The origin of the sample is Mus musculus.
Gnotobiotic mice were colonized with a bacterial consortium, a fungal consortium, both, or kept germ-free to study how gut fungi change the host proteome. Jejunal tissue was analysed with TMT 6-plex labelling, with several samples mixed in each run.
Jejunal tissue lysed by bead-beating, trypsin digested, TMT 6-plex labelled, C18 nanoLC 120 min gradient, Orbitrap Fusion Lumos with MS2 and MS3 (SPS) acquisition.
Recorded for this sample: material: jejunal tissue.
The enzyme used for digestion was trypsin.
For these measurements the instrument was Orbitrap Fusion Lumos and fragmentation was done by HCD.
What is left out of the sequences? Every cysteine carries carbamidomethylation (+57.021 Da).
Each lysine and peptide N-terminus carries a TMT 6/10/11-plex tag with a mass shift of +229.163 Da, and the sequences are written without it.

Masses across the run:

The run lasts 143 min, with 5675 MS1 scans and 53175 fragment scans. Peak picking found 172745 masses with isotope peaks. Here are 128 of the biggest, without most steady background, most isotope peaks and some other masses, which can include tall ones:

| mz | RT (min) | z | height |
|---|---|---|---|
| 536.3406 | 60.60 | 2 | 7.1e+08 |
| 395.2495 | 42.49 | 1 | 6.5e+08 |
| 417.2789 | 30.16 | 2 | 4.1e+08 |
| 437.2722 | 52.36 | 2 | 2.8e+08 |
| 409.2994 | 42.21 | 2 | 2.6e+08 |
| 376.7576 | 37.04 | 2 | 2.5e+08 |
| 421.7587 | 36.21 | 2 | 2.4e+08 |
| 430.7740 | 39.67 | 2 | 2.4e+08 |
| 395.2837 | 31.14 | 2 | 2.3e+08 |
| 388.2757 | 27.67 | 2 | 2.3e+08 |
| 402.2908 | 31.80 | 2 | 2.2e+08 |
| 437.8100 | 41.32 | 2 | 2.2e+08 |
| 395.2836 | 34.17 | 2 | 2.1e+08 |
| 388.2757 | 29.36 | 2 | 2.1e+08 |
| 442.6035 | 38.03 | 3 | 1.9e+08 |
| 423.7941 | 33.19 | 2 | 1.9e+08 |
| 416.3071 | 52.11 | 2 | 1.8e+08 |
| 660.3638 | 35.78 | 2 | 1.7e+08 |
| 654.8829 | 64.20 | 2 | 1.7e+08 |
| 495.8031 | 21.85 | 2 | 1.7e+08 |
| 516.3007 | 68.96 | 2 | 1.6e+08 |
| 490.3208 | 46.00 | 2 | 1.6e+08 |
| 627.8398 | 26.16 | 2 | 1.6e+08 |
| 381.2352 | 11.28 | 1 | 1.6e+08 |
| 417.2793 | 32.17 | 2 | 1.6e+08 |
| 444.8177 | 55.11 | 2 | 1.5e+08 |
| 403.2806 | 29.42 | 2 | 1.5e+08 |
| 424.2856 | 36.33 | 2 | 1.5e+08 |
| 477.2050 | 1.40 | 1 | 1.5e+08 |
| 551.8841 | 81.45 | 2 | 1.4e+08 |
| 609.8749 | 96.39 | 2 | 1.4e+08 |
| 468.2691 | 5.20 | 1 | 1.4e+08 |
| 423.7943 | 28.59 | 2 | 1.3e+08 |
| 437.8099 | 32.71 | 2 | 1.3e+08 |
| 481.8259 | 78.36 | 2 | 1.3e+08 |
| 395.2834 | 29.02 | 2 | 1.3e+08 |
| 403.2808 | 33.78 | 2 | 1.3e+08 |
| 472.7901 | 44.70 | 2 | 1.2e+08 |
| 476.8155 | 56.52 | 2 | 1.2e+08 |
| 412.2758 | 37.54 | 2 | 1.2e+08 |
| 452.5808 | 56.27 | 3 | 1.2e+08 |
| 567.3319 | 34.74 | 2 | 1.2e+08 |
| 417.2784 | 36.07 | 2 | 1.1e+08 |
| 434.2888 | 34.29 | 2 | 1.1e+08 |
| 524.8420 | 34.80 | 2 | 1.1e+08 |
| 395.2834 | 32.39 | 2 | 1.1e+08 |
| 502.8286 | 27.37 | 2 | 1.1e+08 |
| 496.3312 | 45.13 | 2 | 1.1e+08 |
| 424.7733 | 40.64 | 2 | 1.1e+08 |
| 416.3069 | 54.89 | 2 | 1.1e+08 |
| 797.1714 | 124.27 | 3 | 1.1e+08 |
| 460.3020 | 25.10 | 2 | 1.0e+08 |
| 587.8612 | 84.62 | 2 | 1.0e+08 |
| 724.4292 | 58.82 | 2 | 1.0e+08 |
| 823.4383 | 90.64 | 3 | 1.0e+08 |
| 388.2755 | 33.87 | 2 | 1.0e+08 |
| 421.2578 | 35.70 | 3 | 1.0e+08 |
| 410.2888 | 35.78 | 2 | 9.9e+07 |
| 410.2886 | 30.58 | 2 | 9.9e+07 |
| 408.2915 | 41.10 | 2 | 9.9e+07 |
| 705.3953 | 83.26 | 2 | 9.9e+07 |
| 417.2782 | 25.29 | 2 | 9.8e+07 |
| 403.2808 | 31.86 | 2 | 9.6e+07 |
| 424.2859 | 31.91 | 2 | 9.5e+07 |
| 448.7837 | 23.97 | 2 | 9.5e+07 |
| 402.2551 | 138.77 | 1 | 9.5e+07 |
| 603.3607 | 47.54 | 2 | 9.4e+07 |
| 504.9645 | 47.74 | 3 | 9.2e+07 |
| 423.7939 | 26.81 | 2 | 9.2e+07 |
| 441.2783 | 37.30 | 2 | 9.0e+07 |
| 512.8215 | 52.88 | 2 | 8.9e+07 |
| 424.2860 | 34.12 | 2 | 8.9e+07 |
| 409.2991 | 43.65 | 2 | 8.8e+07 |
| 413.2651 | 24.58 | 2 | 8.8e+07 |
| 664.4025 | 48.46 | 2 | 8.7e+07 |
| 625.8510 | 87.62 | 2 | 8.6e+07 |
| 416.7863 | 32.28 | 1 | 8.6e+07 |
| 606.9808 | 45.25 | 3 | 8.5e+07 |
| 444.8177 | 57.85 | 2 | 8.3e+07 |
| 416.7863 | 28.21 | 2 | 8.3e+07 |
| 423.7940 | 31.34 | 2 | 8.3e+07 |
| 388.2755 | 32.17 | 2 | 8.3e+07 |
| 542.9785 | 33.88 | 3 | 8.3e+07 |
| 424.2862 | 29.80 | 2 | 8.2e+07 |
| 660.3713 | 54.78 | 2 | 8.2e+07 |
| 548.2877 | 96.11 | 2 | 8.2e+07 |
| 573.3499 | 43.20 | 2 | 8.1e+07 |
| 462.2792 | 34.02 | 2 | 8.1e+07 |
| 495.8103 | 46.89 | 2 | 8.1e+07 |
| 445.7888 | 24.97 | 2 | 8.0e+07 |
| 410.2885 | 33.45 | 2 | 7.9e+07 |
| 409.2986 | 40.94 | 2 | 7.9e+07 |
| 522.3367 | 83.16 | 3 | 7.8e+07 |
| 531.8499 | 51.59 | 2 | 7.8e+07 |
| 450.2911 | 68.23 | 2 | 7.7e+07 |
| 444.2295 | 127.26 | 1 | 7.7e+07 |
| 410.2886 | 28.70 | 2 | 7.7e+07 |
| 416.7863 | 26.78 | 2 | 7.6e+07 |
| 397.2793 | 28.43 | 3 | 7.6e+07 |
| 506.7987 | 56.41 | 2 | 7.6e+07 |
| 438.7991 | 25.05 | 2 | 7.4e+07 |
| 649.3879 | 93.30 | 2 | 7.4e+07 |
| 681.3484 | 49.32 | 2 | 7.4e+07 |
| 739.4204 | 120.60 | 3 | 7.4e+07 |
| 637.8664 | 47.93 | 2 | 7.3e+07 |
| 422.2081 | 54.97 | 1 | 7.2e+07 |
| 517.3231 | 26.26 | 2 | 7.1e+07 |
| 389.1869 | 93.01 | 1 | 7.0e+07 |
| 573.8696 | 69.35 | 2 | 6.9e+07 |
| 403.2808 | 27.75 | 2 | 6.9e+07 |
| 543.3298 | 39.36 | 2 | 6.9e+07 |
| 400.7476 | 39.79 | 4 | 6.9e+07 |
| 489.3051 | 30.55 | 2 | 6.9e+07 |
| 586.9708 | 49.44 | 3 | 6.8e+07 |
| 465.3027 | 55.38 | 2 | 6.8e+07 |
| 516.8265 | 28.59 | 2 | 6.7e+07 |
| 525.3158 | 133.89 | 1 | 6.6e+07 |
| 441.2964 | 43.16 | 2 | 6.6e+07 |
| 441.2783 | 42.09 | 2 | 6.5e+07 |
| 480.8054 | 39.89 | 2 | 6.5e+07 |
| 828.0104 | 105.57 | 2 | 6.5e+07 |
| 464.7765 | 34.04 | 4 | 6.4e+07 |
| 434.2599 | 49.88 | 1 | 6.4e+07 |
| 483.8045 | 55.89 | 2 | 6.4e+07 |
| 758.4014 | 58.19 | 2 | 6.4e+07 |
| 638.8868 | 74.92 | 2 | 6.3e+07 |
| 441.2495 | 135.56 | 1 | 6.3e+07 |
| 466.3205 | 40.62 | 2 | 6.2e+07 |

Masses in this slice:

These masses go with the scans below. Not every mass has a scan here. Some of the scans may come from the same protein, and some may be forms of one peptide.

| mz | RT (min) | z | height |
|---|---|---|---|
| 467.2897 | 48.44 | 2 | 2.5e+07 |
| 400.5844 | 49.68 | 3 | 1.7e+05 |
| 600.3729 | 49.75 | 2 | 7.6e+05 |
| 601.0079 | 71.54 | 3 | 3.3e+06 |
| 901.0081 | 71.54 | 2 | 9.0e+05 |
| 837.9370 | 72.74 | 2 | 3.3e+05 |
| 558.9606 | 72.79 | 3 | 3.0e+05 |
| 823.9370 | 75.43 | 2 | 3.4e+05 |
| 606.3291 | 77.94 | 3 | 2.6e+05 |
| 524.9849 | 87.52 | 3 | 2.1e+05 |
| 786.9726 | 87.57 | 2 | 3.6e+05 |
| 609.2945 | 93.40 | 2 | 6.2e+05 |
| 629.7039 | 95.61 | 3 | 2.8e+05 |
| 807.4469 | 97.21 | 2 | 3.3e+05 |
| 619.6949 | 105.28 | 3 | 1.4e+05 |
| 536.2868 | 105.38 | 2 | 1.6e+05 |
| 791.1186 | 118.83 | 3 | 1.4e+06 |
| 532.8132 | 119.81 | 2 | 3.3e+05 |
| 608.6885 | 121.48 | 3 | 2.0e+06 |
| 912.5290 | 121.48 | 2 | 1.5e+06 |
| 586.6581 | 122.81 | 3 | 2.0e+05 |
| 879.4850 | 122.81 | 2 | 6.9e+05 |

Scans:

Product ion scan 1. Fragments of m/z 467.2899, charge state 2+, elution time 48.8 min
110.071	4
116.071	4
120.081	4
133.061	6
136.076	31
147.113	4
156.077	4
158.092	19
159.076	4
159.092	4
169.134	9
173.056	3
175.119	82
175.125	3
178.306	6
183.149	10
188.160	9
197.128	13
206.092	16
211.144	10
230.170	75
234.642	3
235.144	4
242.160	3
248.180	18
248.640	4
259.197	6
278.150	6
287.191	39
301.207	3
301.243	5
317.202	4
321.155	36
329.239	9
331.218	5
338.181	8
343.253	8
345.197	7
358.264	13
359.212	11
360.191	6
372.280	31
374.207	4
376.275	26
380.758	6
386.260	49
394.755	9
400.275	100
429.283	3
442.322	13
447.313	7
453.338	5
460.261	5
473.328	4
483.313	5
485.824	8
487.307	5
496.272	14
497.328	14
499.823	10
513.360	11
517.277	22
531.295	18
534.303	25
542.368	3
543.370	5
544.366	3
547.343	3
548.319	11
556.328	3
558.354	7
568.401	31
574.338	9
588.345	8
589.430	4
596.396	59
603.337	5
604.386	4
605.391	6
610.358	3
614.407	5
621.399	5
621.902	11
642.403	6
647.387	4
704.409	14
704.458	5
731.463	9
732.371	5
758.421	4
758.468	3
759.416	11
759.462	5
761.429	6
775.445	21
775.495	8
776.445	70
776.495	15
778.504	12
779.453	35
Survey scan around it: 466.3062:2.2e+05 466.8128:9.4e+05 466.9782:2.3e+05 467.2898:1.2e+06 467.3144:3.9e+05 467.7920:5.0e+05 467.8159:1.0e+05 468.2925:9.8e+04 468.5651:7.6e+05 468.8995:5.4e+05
Fragment matches: no ion series assigned
Peptide: no peptide assigned

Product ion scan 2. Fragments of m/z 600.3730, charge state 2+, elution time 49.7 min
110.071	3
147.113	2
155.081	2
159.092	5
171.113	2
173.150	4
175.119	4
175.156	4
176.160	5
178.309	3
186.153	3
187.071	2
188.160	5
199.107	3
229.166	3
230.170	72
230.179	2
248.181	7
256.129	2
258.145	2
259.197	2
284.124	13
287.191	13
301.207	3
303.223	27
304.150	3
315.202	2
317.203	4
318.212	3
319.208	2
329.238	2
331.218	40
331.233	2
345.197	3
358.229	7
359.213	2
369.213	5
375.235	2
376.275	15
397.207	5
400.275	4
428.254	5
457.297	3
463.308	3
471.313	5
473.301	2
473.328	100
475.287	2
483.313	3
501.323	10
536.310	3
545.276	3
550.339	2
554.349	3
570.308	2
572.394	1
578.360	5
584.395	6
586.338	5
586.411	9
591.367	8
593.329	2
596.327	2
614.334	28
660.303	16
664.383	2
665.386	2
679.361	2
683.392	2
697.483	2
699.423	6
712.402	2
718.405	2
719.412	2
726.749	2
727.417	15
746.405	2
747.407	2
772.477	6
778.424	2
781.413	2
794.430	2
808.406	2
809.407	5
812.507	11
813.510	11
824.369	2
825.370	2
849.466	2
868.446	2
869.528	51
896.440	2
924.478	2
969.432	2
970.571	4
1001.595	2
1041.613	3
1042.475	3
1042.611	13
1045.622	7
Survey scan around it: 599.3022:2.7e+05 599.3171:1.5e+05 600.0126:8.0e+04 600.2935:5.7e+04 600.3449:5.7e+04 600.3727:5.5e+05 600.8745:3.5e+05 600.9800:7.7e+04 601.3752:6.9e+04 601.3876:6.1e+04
Fragment matches: 376.275 is y1 | 473.328 is y2 | 586.411 is y3 | 358.229 is y4++ | 772.477 is y5 | 869.528 is y6 | 331.218 is b1 | 614.334 is b4 | 727.417 is b5 | 596.327 is b4-H2O | 303.223 is a1 | 400.275 is a2 | 457.297 is a3 | 586.338 is a4 | 699.423 is a5 | 591.367 is p-H2O++ | 155.081 is int(PG) | 187.071 is int(GE) | 284.124 is int(PGE) | 397.207 is int(PGEI) | 230.170 is tag ion
Peptide: TPGEIPK, probability 0.99
From: UDP-glucose 6-dehydrogenase (Ugdh, O70475)

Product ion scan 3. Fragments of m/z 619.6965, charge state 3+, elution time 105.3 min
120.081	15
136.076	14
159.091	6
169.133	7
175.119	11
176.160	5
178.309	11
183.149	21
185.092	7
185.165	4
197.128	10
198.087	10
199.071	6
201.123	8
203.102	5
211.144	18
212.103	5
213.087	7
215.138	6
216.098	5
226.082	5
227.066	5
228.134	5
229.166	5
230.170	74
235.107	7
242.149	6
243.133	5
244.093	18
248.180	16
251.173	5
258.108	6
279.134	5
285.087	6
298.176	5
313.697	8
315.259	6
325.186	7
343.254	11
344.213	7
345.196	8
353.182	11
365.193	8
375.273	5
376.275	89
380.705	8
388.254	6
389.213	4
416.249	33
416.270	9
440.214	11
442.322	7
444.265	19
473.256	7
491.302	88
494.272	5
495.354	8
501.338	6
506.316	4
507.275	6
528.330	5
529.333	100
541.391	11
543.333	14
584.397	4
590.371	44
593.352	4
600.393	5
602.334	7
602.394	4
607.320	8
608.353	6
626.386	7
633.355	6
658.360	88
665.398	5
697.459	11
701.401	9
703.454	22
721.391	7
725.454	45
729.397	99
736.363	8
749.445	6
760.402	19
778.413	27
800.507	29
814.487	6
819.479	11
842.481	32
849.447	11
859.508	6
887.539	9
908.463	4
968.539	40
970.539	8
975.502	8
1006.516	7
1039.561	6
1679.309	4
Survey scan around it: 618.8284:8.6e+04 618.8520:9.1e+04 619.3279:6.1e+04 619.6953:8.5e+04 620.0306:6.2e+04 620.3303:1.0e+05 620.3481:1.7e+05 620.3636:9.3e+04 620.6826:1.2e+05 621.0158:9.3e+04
Fragment matches: 376.275 is y1 | 491.302 is y2 | 590.371 is y3 | 703.454 is y4 | 800.507 is y5 | 887.539 is y6 | 345.196 is b1 | 444.265 is b2 | 543.333 is b3 | 658.360 is b4 | 729.397 is b5 | 842.481 is b6 | 970.539 is b7 | 1039.561 is b8-H2O | 416.270 is a2 | 701.401 is a5 | 814.487 is a6 | 298.176 is int(SPL) | 230.170 is tag ion
Peptide: DVVDALQSPLVDK, probability 0.99
From: Acyl-coenzyme A thioesterase 1 (Acot1, O55137)

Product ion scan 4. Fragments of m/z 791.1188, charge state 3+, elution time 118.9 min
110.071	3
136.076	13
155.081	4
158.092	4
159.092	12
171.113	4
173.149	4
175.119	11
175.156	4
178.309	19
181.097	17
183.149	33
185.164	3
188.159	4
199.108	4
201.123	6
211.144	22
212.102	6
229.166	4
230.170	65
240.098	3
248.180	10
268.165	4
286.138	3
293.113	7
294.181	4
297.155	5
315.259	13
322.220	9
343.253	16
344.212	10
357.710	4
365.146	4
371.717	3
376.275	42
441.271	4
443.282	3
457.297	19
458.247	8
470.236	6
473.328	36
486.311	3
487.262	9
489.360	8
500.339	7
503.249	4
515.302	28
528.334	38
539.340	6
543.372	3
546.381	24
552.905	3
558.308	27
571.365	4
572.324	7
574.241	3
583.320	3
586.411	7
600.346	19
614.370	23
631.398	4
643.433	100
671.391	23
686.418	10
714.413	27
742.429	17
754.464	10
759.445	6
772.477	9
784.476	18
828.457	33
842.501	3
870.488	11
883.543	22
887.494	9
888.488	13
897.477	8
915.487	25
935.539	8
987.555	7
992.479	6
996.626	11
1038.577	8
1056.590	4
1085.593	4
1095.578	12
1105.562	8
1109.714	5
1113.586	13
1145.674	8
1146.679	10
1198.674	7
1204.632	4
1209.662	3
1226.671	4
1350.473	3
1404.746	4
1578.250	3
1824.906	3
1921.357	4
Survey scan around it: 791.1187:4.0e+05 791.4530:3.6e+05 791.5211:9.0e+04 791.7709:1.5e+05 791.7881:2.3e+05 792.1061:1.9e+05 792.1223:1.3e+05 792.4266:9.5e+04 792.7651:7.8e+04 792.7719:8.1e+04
Fragment matches: 376.275 is y1 | 489.360 is y2 | 546.381 is y3 | 643.433 is y4 | 322.220 is y4++ | 772.477 is y5 | 935.539 is y6 | 1145.674 is y8 | 343.253 is b1 | 457.297 is b2 | 528.334 is b3 | 714.413 is b4 | 828.457 is b5 | 915.487 is b6 | 1113.586 is b8 | 1226.671 is b9 | 754.464 is y5-H2O | 897.477 is b6-H2O | 1095.578 is b8-H2O | 315.259 is a1 | 500.339 is a3 | 686.418 is a4 | 887.494 is a6 | 1085.593 is a8 | 1198.674 is a9 | 155.081 is int(PG) | 171.113 is int(GL) | 181.097 is int(PT-H2O) | 183.149 is int(LP-CO) | 199.108 is int(PT) | 211.144 is int(LP) | 268.165 is int(PGL) | 286.138 is int(SPT) | 293.113 is int(YE) | 503.249 is int(PIYE) | 136.076 is imm Y | 159.092 is imm W | 230.170 is tag ion | 1146.679 is y8 13C
Peptide: INAWNSPTLPIYEPGLK, probability 0.99
From: UDP-glucose 6-dehydrogenase (Ugdh, O70475)

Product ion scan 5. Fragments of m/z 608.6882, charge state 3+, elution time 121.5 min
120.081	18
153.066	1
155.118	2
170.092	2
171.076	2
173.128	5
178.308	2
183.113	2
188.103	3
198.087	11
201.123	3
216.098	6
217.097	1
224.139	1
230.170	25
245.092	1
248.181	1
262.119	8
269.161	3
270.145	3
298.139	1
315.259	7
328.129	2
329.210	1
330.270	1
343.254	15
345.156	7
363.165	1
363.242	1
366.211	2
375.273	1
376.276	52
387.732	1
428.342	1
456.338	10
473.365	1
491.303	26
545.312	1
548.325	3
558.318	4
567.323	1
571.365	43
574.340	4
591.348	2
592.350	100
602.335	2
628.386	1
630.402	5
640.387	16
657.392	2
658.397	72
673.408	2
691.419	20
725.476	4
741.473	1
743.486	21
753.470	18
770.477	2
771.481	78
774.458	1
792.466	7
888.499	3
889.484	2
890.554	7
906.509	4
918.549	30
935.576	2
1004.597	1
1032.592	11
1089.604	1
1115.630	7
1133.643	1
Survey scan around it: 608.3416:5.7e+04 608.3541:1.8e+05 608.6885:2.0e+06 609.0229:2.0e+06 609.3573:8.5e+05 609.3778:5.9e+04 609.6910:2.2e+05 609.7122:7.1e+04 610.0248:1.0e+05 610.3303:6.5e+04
Fragment matches: 376.276 is y1 | 491.303 is y2 | 592.350 is y3 | 691.419 is y4 | 792.466 is y5 | 906.509 is y6 | 343.254 is b1 | 456.338 is b2 | 571.365 is b3 | 658.397 is b4 | 771.481 is b5 | 918.549 is b6 | 1032.592 is b7 | 1133.643 is b8 | 574.340 is y3-H2O | 673.408 is y4-H2O | 774.458 is y5-H2O | 387.732 is y5-H2O++ | 888.499 is y6-H2O | 889.484 is y6-NH3 | 640.387 is b4-H2O | 753.470 is b5-H2O | 1115.630 is b8-H2O | 315.259 is a1 | 428.342 is a2 | 630.402 is a4 | 743.486 is a5 | 890.554 is a6 | 1004.597 is a7 | 173.128 is int(SL-CO) | 183.113 is int(SL-H2O) | 188.103 is int(NT-CO) | 198.087 is int(NT-H2O) | 201.123 is int(SL) | 216.098 is int(NT) | 262.119 is int(FN) | 345.156 is int(FNT-H2O) | 363.165 is int(FNT) | 120.081 is imm F | 230.170 is tag ion
Peptide: IIDSLFNTVTDK, probability 0.99
From: UDP-glucose 6-dehydrogenase (Ugdh, O70475)

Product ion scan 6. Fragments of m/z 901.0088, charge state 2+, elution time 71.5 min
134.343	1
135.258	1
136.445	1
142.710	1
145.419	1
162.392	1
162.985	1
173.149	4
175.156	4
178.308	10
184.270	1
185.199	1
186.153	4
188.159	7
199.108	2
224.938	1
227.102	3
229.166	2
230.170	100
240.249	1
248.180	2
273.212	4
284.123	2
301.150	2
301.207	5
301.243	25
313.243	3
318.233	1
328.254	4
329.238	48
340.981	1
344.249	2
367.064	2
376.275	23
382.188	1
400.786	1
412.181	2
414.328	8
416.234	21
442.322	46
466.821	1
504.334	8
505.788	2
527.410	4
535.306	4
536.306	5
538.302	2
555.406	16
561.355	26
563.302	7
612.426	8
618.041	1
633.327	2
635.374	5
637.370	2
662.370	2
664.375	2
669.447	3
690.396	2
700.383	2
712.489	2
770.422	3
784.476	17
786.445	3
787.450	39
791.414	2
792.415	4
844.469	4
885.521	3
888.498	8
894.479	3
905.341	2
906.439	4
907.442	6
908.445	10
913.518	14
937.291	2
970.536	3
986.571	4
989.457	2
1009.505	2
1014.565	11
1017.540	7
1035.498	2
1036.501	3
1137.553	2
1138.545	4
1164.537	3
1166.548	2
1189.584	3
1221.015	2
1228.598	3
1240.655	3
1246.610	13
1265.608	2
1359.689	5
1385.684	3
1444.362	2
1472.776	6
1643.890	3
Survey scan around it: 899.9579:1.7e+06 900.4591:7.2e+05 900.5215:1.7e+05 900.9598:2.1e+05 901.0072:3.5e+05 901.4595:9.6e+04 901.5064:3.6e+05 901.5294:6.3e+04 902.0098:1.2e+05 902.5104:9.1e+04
Fragment matches: 376.275 is y1 | 504.334 is y2 | 561.355 is y3 | 690.396 is y4 | 787.450 is y5 | 888.498 is y6 | 1017.540 is y7 | 1189.584 is y9 | 1246.610 is y10 | 1359.689 is y11 | 1472.776 is y12 | 329.238 is b1 | 442.322 is b2 | 555.406 is b3 | 612.426 is b4 | 669.447 is b5 | 784.476 is b6 | 913.518 is b7 | 1014.565 is b8 | 1240.655 is b10 | 770.422 is y5-NH3 | 1228.598 is y10-H2O | 301.243 is a1 | 414.328 is a2 | 527.410 is a3 | 885.521 is a7 | 986.571 is a8 | 199.108 is int(TP) | 227.102 is int(PE) | 284.123 is int(PEG) | 412.181 is int(PEGQ) | 230.170 is tag ion
Peptide: VLIGGDETPEGQK, probability 0.99
From: UDP-glucose 6-dehydrogenase (Ugdh, O70475)

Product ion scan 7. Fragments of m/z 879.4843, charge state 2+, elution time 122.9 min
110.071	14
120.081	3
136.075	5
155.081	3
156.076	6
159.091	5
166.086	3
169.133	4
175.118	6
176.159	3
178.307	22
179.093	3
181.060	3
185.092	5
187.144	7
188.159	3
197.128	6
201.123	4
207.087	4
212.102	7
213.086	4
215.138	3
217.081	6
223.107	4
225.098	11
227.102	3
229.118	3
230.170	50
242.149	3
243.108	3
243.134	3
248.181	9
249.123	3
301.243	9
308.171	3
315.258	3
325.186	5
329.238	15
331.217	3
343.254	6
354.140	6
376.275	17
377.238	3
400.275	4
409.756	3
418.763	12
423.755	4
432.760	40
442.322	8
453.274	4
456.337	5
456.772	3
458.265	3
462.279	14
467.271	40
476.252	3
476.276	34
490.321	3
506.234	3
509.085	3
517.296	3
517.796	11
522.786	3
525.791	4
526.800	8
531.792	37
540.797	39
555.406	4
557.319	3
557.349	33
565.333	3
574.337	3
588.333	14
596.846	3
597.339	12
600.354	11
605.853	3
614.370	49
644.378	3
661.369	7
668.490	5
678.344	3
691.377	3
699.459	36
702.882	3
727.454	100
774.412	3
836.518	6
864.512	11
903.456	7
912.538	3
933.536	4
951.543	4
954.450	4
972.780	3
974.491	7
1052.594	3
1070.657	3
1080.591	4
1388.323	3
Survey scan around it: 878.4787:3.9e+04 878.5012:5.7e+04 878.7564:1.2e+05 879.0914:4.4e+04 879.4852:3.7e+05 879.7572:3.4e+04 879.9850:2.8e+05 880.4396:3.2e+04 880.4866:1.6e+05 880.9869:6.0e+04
Fragment matches: 166.086 is y1 | 223.107 is y2 | 329.238 is b1 | 442.322 is b2 | 557.349 is b3 | 614.370 is b4 | 727.454 is b5 | 864.512 is b6 | 951.543 is b7 | 476.276 is b7++ | 1080.591 is b8 | 540.797 is b8++ | 597.339 is b9++ | 661.369 is b10++ | 933.536 is b7-H2O | 467.271 is b7-H2O++ | 531.792 is b8-H2O++ | 588.333 is b9-H2O++ | 702.882 is b11-H2O++ | 301.243 is a1 | 699.459 is a5 | 836.518 is a6 | 1052.594 is a8 | 187.144 is int(TI-CO) | 197.128 is int(TI-H2O) | 201.123 is int(LD-CO) | 207.087 is int(HS-H2O) | 215.138 is int(TI) | 217.081 is int(SE) | 225.098 is int(HS) | 229.118 is int(LD) | 242.149 is int(LQ) | 243.134 is int(EL) | 308.171 is int(GLH) | 354.140 is int(HSE) | 110.071 is imm H | 120.081 is imm F | 230.170 is tag ion
Peptide: VLDGLHSELQTIGF, probability 0.99
From: UDP-glucose 6-dehydrogenase (Ugdh, O70475)

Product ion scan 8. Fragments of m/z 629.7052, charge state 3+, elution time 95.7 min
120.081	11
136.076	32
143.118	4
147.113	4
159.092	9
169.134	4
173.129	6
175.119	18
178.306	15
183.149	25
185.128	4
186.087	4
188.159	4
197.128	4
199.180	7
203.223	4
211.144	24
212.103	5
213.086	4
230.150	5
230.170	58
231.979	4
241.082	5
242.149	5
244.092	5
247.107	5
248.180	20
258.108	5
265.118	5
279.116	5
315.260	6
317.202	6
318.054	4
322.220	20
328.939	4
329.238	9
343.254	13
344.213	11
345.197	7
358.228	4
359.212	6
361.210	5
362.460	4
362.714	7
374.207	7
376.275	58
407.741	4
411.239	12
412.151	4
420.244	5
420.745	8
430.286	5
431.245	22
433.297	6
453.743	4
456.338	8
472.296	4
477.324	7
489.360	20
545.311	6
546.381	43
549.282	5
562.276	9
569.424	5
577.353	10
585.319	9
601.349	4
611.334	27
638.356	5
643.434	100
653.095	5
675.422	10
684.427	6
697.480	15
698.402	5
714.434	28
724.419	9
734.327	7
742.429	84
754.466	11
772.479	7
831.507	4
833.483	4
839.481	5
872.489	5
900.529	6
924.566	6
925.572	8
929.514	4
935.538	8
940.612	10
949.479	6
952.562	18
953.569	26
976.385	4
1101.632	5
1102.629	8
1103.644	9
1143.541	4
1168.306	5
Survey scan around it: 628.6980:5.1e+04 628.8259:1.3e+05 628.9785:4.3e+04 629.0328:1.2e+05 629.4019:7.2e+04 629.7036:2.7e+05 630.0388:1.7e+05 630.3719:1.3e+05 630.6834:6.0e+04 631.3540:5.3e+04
Compared with scan 4, this peptide measures about 484.24 Da lighter. The peaks in common include scan 4's y1, y2, y3, y4, y4++, y5 and y6. Moved by the same mass: that scan's b5 to 344.213 (b1 here), b6 to 431.245 (b2 here), b9 to 742.429 (b5 here).
Fragment matches: 376.275 is y1 | 489.360 is y2 | 546.381 is y3 | 643.434 is y4 | 322.220 is y4++ | 772.479 is y5 | 935.538 is y6 | 344.213 is b1 | 431.245 is b2 | 742.429 is b5 | 839.481 is b6 | 952.562 is b7 | 754.466 is y5-H2O | 611.334 is b4-H2O | 724.419 is b5-H2O | 714.434 is a5 | 924.566 is a7 | 183.149 is int(LP-CO) | 211.144 is int(LP) | 374.207 is int(PIY) | 136.076 is imm Y | 230.170 is tag ion
Peptide: NSPTLPIYEPGLK, probability 0.99
From: UDP-glucose 6-dehydrogenase (Ugdh, O70475)

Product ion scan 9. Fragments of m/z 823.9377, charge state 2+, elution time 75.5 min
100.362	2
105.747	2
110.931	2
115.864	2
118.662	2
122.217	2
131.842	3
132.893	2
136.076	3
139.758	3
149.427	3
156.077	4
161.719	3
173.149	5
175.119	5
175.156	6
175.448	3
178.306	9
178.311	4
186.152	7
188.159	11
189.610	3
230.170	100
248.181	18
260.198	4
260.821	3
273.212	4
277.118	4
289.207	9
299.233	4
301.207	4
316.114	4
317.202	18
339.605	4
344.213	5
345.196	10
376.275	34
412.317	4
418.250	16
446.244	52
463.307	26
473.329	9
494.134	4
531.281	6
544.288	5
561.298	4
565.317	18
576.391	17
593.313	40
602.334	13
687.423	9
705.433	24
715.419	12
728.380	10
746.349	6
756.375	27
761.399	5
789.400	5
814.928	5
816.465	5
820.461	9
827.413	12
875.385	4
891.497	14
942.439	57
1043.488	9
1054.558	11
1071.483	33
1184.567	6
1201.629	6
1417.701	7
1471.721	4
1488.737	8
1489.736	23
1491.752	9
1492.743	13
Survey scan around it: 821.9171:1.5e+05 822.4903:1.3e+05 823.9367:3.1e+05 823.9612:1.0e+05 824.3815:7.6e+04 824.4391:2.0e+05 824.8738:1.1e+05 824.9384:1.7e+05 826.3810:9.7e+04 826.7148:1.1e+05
Fragment matches: 376.275 is y1 | 463.307 is y2 | 576.391 is y3 | 705.433 is y4 | 820.461 is y5 | 891.497 is y6 | 1054.558 is y7 | 1201.629 is y8 | 317.202 is b1 | 446.244 is b2 | 593.313 is b3 | 756.375 is b4 | 827.413 is b5 | 942.439 is b6 | 1071.483 is b7 | 1184.567 is b8 | 687.423 is y4-H2O | 289.207 is a1 | 418.250 is a2 | 565.317 is a3 | 728.380 is a4 | 1043.488 is a7 | 814.928 is p-H2O++ | 277.118 is int(EF) | 316.114 is int(ADE) | 136.076 is imm Y | 230.170 is tag ion
Peptide: SEFYADEISK, probability 0.99
From: Acyl-coenzyme A thioesterase 1 (Acot1, O55137) (or a close relative)

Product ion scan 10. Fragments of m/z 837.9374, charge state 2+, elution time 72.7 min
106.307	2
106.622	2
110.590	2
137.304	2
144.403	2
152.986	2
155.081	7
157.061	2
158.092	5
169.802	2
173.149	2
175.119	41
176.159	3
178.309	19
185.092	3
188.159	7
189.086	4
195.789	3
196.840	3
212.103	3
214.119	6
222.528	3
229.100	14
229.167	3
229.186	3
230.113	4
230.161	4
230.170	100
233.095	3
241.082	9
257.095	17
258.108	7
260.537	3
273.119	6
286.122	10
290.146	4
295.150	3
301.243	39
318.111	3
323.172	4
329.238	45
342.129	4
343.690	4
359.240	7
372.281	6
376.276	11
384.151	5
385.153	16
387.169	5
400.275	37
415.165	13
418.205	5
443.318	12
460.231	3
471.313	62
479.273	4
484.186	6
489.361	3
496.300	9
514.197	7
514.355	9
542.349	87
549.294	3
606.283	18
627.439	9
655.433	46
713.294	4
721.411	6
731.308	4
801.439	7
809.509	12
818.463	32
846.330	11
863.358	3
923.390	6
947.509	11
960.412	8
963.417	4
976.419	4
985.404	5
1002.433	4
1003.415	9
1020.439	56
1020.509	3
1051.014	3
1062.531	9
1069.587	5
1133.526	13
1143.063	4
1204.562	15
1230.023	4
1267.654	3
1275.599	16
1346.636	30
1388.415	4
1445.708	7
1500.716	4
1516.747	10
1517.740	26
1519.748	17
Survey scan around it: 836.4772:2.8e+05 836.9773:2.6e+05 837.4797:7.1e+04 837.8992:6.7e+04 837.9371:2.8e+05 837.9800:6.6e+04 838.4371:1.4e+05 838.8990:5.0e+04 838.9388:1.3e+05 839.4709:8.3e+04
Fragment matches: 175.119 is y1 | 290.146 is y2 | 418.205 is y3 | 606.283 is y5 | 923.390 is y8 | 1020.439 is y9 | 1133.526 is y10 | 1204.562 is y11 | 1275.599 is y12 | 1346.636 is y13 | 329.238 is b1 | 400.275 is b2 | 471.313 is b3 | 542.349 is b4 | 655.433 is b5 | 809.509 is b7 | 1069.587 is b9 | 158.092 is y1-NH3 | 273.119 is y2-NH3 | 1002.433 is y9-H2O | 1003.415 is y9-NH3 | 301.243 is a1 | 372.281 is a2 | 443.318 is a3 | 514.355 is a4 | 627.439 is a5 | 155.081 is int(PG) | 189.086 is int(ST) | 212.103 is int(TQ-H2O) | 214.119 is int(AAA) | 230.113 is int(TQ) | 286.122 is int(PGM) | 318.111 is int(GME) | 415.165 is int(PGME) | 230.170 is tag ion
Peptide: VAAALPGMESTQDR, probability 0.99
From: Ras-related protein Rab-6A (Rab6a, P35279)

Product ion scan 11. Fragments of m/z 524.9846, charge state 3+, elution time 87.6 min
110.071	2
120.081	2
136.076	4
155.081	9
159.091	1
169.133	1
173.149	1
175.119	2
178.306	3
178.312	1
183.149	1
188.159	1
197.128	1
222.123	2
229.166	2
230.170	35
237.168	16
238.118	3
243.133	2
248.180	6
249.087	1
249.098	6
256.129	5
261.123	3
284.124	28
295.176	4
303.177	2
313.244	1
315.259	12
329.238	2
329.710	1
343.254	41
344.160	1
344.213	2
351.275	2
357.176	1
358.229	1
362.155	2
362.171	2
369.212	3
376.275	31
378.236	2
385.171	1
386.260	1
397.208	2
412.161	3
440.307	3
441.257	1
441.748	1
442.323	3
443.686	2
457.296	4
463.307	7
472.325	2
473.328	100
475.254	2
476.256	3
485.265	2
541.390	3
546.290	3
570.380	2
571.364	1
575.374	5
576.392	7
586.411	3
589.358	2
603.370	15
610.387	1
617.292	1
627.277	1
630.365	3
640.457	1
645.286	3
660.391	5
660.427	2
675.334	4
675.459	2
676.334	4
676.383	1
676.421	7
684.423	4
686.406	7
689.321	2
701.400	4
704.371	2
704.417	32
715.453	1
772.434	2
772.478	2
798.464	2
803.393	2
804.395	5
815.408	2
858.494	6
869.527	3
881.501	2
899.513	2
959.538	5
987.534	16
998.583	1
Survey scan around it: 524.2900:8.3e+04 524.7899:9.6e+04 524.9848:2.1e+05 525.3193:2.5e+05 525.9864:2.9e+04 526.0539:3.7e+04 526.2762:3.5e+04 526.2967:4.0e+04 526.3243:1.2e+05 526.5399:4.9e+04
Relative to scan 2, the neutral mass is about 373.20 Da heavier. Shared peaks include that scan's y1, y2, y3, y4++, y5 and y6. Shifted by that mass: that scan's b1 to 704.417 (b4 here), b4 to 987.534 (b7 here).
Fragment matches: 376.275 is y1 | 473.328 is y2 | 237.168 is y2++ | 586.411 is y3 | 715.453 is y4 | 358.229 is y4++ | 772.478 is y5 | 869.527 is y6 | 343.254 is b1 | 440.307 is b2 | 603.370 is b3 | 704.417 is b4 | 858.494 is b6 | 987.534 is b7 | 686.406 is b4-H2O | 315.259 is a1 | 575.374 is a3 | 676.421 is a4 | 959.538 is a7 | 155.081 is int(PG) | 238.118 is int(TPG-H2O) | 243.133 is int(EI) | 256.129 is int(TPG) | 261.123 is int(PY) | 284.124 is int(PGE) | 344.160 is int(PYT-H2O) | 362.171 is int(PYT) | 385.171 is int(TPGE) | 397.208 is int(PGEI) | 645.286 is int(PYTPGE) | 136.076 is imm Y | 230.170 is tag ion
Peptide: IPYTPGEIPK, probability 0.99
From: UDP-glucose 6-dehydrogenase (Ugdh, O70475)

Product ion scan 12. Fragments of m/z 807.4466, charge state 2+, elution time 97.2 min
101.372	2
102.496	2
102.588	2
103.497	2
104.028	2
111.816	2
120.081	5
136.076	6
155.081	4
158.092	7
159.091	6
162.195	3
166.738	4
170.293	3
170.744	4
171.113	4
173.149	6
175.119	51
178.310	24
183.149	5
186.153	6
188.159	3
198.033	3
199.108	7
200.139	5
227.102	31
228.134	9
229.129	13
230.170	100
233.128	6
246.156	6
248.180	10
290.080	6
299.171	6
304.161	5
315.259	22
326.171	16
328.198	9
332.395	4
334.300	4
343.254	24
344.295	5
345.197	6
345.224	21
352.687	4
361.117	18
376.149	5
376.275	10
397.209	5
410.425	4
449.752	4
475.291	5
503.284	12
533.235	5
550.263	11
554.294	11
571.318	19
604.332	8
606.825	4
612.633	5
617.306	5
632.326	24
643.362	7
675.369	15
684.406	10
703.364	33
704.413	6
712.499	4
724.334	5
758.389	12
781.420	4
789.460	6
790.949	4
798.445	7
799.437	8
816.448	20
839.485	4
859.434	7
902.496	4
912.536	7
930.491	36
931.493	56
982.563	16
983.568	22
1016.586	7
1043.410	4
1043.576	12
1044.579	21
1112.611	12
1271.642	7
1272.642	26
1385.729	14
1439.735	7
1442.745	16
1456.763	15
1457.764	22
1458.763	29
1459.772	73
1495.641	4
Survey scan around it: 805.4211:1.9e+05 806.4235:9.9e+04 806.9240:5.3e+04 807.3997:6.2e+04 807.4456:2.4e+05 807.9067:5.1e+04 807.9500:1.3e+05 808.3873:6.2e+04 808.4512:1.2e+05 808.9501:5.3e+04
Fragment matches: 175.119 is y1 | 246.156 is y2 | 345.224 is y3 | 571.318 is y5 | 684.406 is y6 | 798.445 is y7 | 982.563 is y9 | 1271.642 is y11 | 343.254 is b1 | 503.284 is b2 | 632.326 is b3 | 703.364 is b4 | 816.448 is b5 | 930.491 is b6 | 1043.576 is b7 | 158.092 is y1-NH3 | 229.129 is y2-NH3 | 328.198 is y3-NH3 | 554.294 is y5-NH3 | 781.420 is y7-NH3 | 315.259 is a1 | 475.291 is a2 | 604.332 is a3 | 675.369 is a4 | 902.496 is a6 | 299.171 is int(ALN) | 326.171 is int(PEV) | 361.117 is int(CEA) | 397.209 is int(PEVA) | 230.170 is tag ion
Peptide: LCEALNLPEVAR, probability 0.99
From: UDP-glucose 6-dehydrogenase (Ugdh, O70475)

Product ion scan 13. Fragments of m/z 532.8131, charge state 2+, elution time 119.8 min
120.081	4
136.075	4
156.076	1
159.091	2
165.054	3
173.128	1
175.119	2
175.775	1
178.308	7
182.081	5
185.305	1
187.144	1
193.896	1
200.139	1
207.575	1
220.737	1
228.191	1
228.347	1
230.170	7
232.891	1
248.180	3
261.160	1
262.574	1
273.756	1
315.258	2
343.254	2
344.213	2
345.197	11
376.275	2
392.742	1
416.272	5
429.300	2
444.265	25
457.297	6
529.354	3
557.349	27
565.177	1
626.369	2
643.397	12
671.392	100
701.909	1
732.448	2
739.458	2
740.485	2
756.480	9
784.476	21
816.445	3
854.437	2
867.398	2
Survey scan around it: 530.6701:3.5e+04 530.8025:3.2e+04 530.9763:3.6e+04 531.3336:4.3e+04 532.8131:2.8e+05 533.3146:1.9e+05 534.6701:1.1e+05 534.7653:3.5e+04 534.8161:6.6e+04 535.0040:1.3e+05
Fragment matches: 182.081 is y1 | 345.197 is b1 | 444.265 is b2 | 557.349 is b3 | 671.392 is b4 | 784.476 is b5 | 416.272 is a2 | 529.354 is a3 | 643.397 is a4 | 756.480 is a5 | 136.075 is imm Y | 230.170 is tag ion
Peptide: DVLNLVY, probability 0.98
From: UDP-glucose 6-dehydrogenase (Ugdh, O70475)

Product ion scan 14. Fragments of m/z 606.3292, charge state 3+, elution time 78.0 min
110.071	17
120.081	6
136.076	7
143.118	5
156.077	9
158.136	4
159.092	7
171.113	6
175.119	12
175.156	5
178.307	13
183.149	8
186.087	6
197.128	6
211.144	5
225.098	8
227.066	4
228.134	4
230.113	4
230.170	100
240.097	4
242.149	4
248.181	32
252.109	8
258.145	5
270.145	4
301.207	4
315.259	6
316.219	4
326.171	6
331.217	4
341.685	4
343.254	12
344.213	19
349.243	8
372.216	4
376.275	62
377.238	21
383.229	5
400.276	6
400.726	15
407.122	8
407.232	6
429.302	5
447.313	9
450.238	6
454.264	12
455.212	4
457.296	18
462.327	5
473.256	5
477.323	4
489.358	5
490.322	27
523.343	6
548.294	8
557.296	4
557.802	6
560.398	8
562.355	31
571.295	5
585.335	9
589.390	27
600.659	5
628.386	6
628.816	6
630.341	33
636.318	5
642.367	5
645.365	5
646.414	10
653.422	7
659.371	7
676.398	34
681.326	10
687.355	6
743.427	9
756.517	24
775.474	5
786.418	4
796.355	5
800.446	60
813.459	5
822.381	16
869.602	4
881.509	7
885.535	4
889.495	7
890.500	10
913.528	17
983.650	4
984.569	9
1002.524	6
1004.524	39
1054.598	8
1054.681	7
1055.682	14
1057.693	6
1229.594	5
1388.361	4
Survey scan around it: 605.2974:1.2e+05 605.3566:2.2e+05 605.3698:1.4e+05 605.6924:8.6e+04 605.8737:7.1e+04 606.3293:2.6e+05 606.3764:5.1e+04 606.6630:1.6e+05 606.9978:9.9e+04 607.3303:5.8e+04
Fragment matches: 376.275 is y1 | 562.355 is y2 | 676.398 is y3 | 813.459 is y4 | 407.232 is y4++ | 377.238 is b1 | 490.322 is b2 | 589.390 is b3 | 646.414 is b4 | 889.495 is b6 | 1004.524 is b7 | 571.295 is b8++ | 659.371 is y3-NH3 | 349.243 is a1 | 462.327 is a2 | 600.659 is p-NH3+++ | 110.071 is imm H | 120.081 is imm F | 159.092 is imm W | 230.170 is tag ion
Peptide: FLVGQDDHNWK, probability 0.99
From: Acyl-coenzyme A thioesterase 1 (Acot1, O55137) (or a close relative)

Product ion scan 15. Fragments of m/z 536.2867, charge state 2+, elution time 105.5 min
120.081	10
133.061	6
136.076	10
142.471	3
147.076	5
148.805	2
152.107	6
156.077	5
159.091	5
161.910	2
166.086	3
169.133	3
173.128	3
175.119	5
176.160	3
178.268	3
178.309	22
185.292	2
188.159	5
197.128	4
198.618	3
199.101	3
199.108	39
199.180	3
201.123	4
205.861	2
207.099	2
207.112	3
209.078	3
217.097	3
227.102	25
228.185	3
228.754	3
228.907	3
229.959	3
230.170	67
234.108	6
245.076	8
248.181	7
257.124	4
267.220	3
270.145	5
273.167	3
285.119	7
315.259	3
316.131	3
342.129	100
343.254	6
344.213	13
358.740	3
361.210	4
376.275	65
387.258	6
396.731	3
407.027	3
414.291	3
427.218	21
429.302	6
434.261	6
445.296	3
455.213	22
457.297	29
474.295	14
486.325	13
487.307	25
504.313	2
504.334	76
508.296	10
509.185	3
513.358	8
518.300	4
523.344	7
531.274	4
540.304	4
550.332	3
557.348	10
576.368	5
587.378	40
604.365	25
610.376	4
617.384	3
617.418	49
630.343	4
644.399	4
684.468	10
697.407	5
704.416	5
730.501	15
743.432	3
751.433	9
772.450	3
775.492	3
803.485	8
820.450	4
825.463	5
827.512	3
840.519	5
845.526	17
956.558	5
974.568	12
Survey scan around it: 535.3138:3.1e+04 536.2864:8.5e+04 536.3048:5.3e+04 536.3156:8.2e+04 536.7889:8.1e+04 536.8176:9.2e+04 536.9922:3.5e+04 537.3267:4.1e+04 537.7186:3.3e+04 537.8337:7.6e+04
Fragment matches: 133.061 is y1 | 234.108 is y2 | 344.213 is b1 | 457.297 is b2 | 604.365 is b3 | 751.433 is b4 | 820.450 is b5-H2O | 429.302 is a2 | 576.368 is a3 | 120.081 is imm F | 230.170 is tag ion
Peptide: NLFFSTN, probability 0.55; else something else, probability 0.45
From: UDP-glucose 6-dehydrogenase (Ugdh, O70475), if the peptide is right

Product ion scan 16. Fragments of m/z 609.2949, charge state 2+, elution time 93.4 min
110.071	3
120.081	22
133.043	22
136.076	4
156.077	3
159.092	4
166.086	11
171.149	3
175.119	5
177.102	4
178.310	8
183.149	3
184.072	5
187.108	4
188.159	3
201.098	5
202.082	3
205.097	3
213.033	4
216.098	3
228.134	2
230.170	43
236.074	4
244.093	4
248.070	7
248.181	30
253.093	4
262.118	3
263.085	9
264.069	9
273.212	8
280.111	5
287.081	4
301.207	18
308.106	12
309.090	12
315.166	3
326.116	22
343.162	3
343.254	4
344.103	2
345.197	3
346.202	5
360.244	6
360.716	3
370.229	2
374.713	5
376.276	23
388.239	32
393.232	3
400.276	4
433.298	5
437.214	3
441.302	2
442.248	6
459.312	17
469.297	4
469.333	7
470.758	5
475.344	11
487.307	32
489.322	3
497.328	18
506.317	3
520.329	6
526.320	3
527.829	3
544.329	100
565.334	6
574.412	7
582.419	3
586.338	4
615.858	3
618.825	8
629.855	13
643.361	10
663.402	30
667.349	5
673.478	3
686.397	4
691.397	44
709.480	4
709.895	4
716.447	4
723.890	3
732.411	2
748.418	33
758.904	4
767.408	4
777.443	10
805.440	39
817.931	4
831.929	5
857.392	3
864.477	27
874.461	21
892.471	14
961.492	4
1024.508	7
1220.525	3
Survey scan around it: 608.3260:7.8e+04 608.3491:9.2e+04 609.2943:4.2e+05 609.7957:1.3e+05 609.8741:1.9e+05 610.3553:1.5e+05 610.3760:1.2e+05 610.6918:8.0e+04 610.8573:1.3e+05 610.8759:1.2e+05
Fragment matches: 166.086 is y1 | 326.116 is y2 | 301.207 is b1 | 388.239 is b2 | 487.307 is b3 | 544.329 is b4 | 691.397 is b5 | 748.418 is b6 | 805.440 is b7 | 892.471 is b8 | 308.106 is y2-H2O | 370.229 is b2-H2O | 469.297 is b3-H2O | 526.320 is b4-H2O | 874.461 is b8-H2O | 273.212 is a1 | 360.244 is a2 | 459.312 is a3 | 663.402 is a5 | 777.443 is a7 | 864.477 is a8 | 177.102 is int(GF-CO) | 184.072 is int(GGS-H2O) | 187.108 is int(SV) | 202.082 is int(GGS) | 205.097 is int(GF) | 248.070 is int(SC) | 262.118 is int(GFG) | 120.081 is imm F | 133.043 is imm C(cam) | 230.170 is tag ion
Peptide: ASVGFGGSCF, probability 0.99
From: UDP-glucose 6-dehydrogenase (Ugdh, O70475)

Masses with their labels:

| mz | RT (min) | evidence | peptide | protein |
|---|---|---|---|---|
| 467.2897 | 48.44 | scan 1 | unassigned | - |
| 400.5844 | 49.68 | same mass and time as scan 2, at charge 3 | TPGEIPK | Ugdh |
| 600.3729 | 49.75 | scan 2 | TPGEIPK | Ugdh |
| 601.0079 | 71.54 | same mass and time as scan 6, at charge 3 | VLIGGDETPEGQK | Ugdh |
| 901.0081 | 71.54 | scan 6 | VLIGGDETPEGQK | Ugdh |
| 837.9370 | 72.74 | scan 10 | VAAALPGMESTQDR | Rab6a |
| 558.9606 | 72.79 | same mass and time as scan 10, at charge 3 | VAAALPGMESTQDR | Rab6a |
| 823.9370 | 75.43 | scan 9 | SEFYADEISK | Acot1 (or a close relative) |
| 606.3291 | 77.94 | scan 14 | FLVGQDDHNWK | Acot1 (or a close relative) |
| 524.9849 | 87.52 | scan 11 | IPYTPGEIPK | Ugdh |
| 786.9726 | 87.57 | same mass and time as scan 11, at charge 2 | IPYTPGEIPK | Ugdh |
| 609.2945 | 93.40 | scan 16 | ASVGFGGSCF | Ugdh |
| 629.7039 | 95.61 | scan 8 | NSPTLPIYEPGLK | Ugdh |
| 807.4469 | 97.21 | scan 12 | LCEALNLPEVAR | Ugdh |
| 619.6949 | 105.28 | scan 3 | DVVDALQSPLVDK | Acot1 |
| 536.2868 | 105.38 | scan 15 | NLFFSTN (uncertain) | Ugdh, if the peptide is right |
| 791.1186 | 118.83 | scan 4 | INAWNSPTLPIYEPGLK | Ugdh |
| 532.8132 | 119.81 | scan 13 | DVLNLVY | Ugdh |
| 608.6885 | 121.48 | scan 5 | IIDSLFNTVTDK | Ugdh |
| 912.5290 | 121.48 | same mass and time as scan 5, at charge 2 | IIDSLFNTVTDK | Ugdh |
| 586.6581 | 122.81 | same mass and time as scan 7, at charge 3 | VLDGLHSELQTIGF | Ugdh |
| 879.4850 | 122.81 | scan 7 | VLDGLHSELQTIGF | Ugdh |

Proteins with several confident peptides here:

- Scans 2, 4, 5, 6, 7, 8, 11, 12, 13 and 16: 10 peptides of UDP-glucose 6-dehydrogenase (Ugdh, O70475). These scans cover residues 42-58, 178-190, 268-277, 280-298, 318-329, 444-457 and 471-480 of its 493 residues. Scan 15 may belong here too.
- Scans 3, 9 and 14: 3 peptides of Acyl-coenzyme A thioesterase 1 (Acot1, O55137). These scans cover residues 291-303 and 318-338 of its 419 residues. 2 of the peptides could also come from a close relative.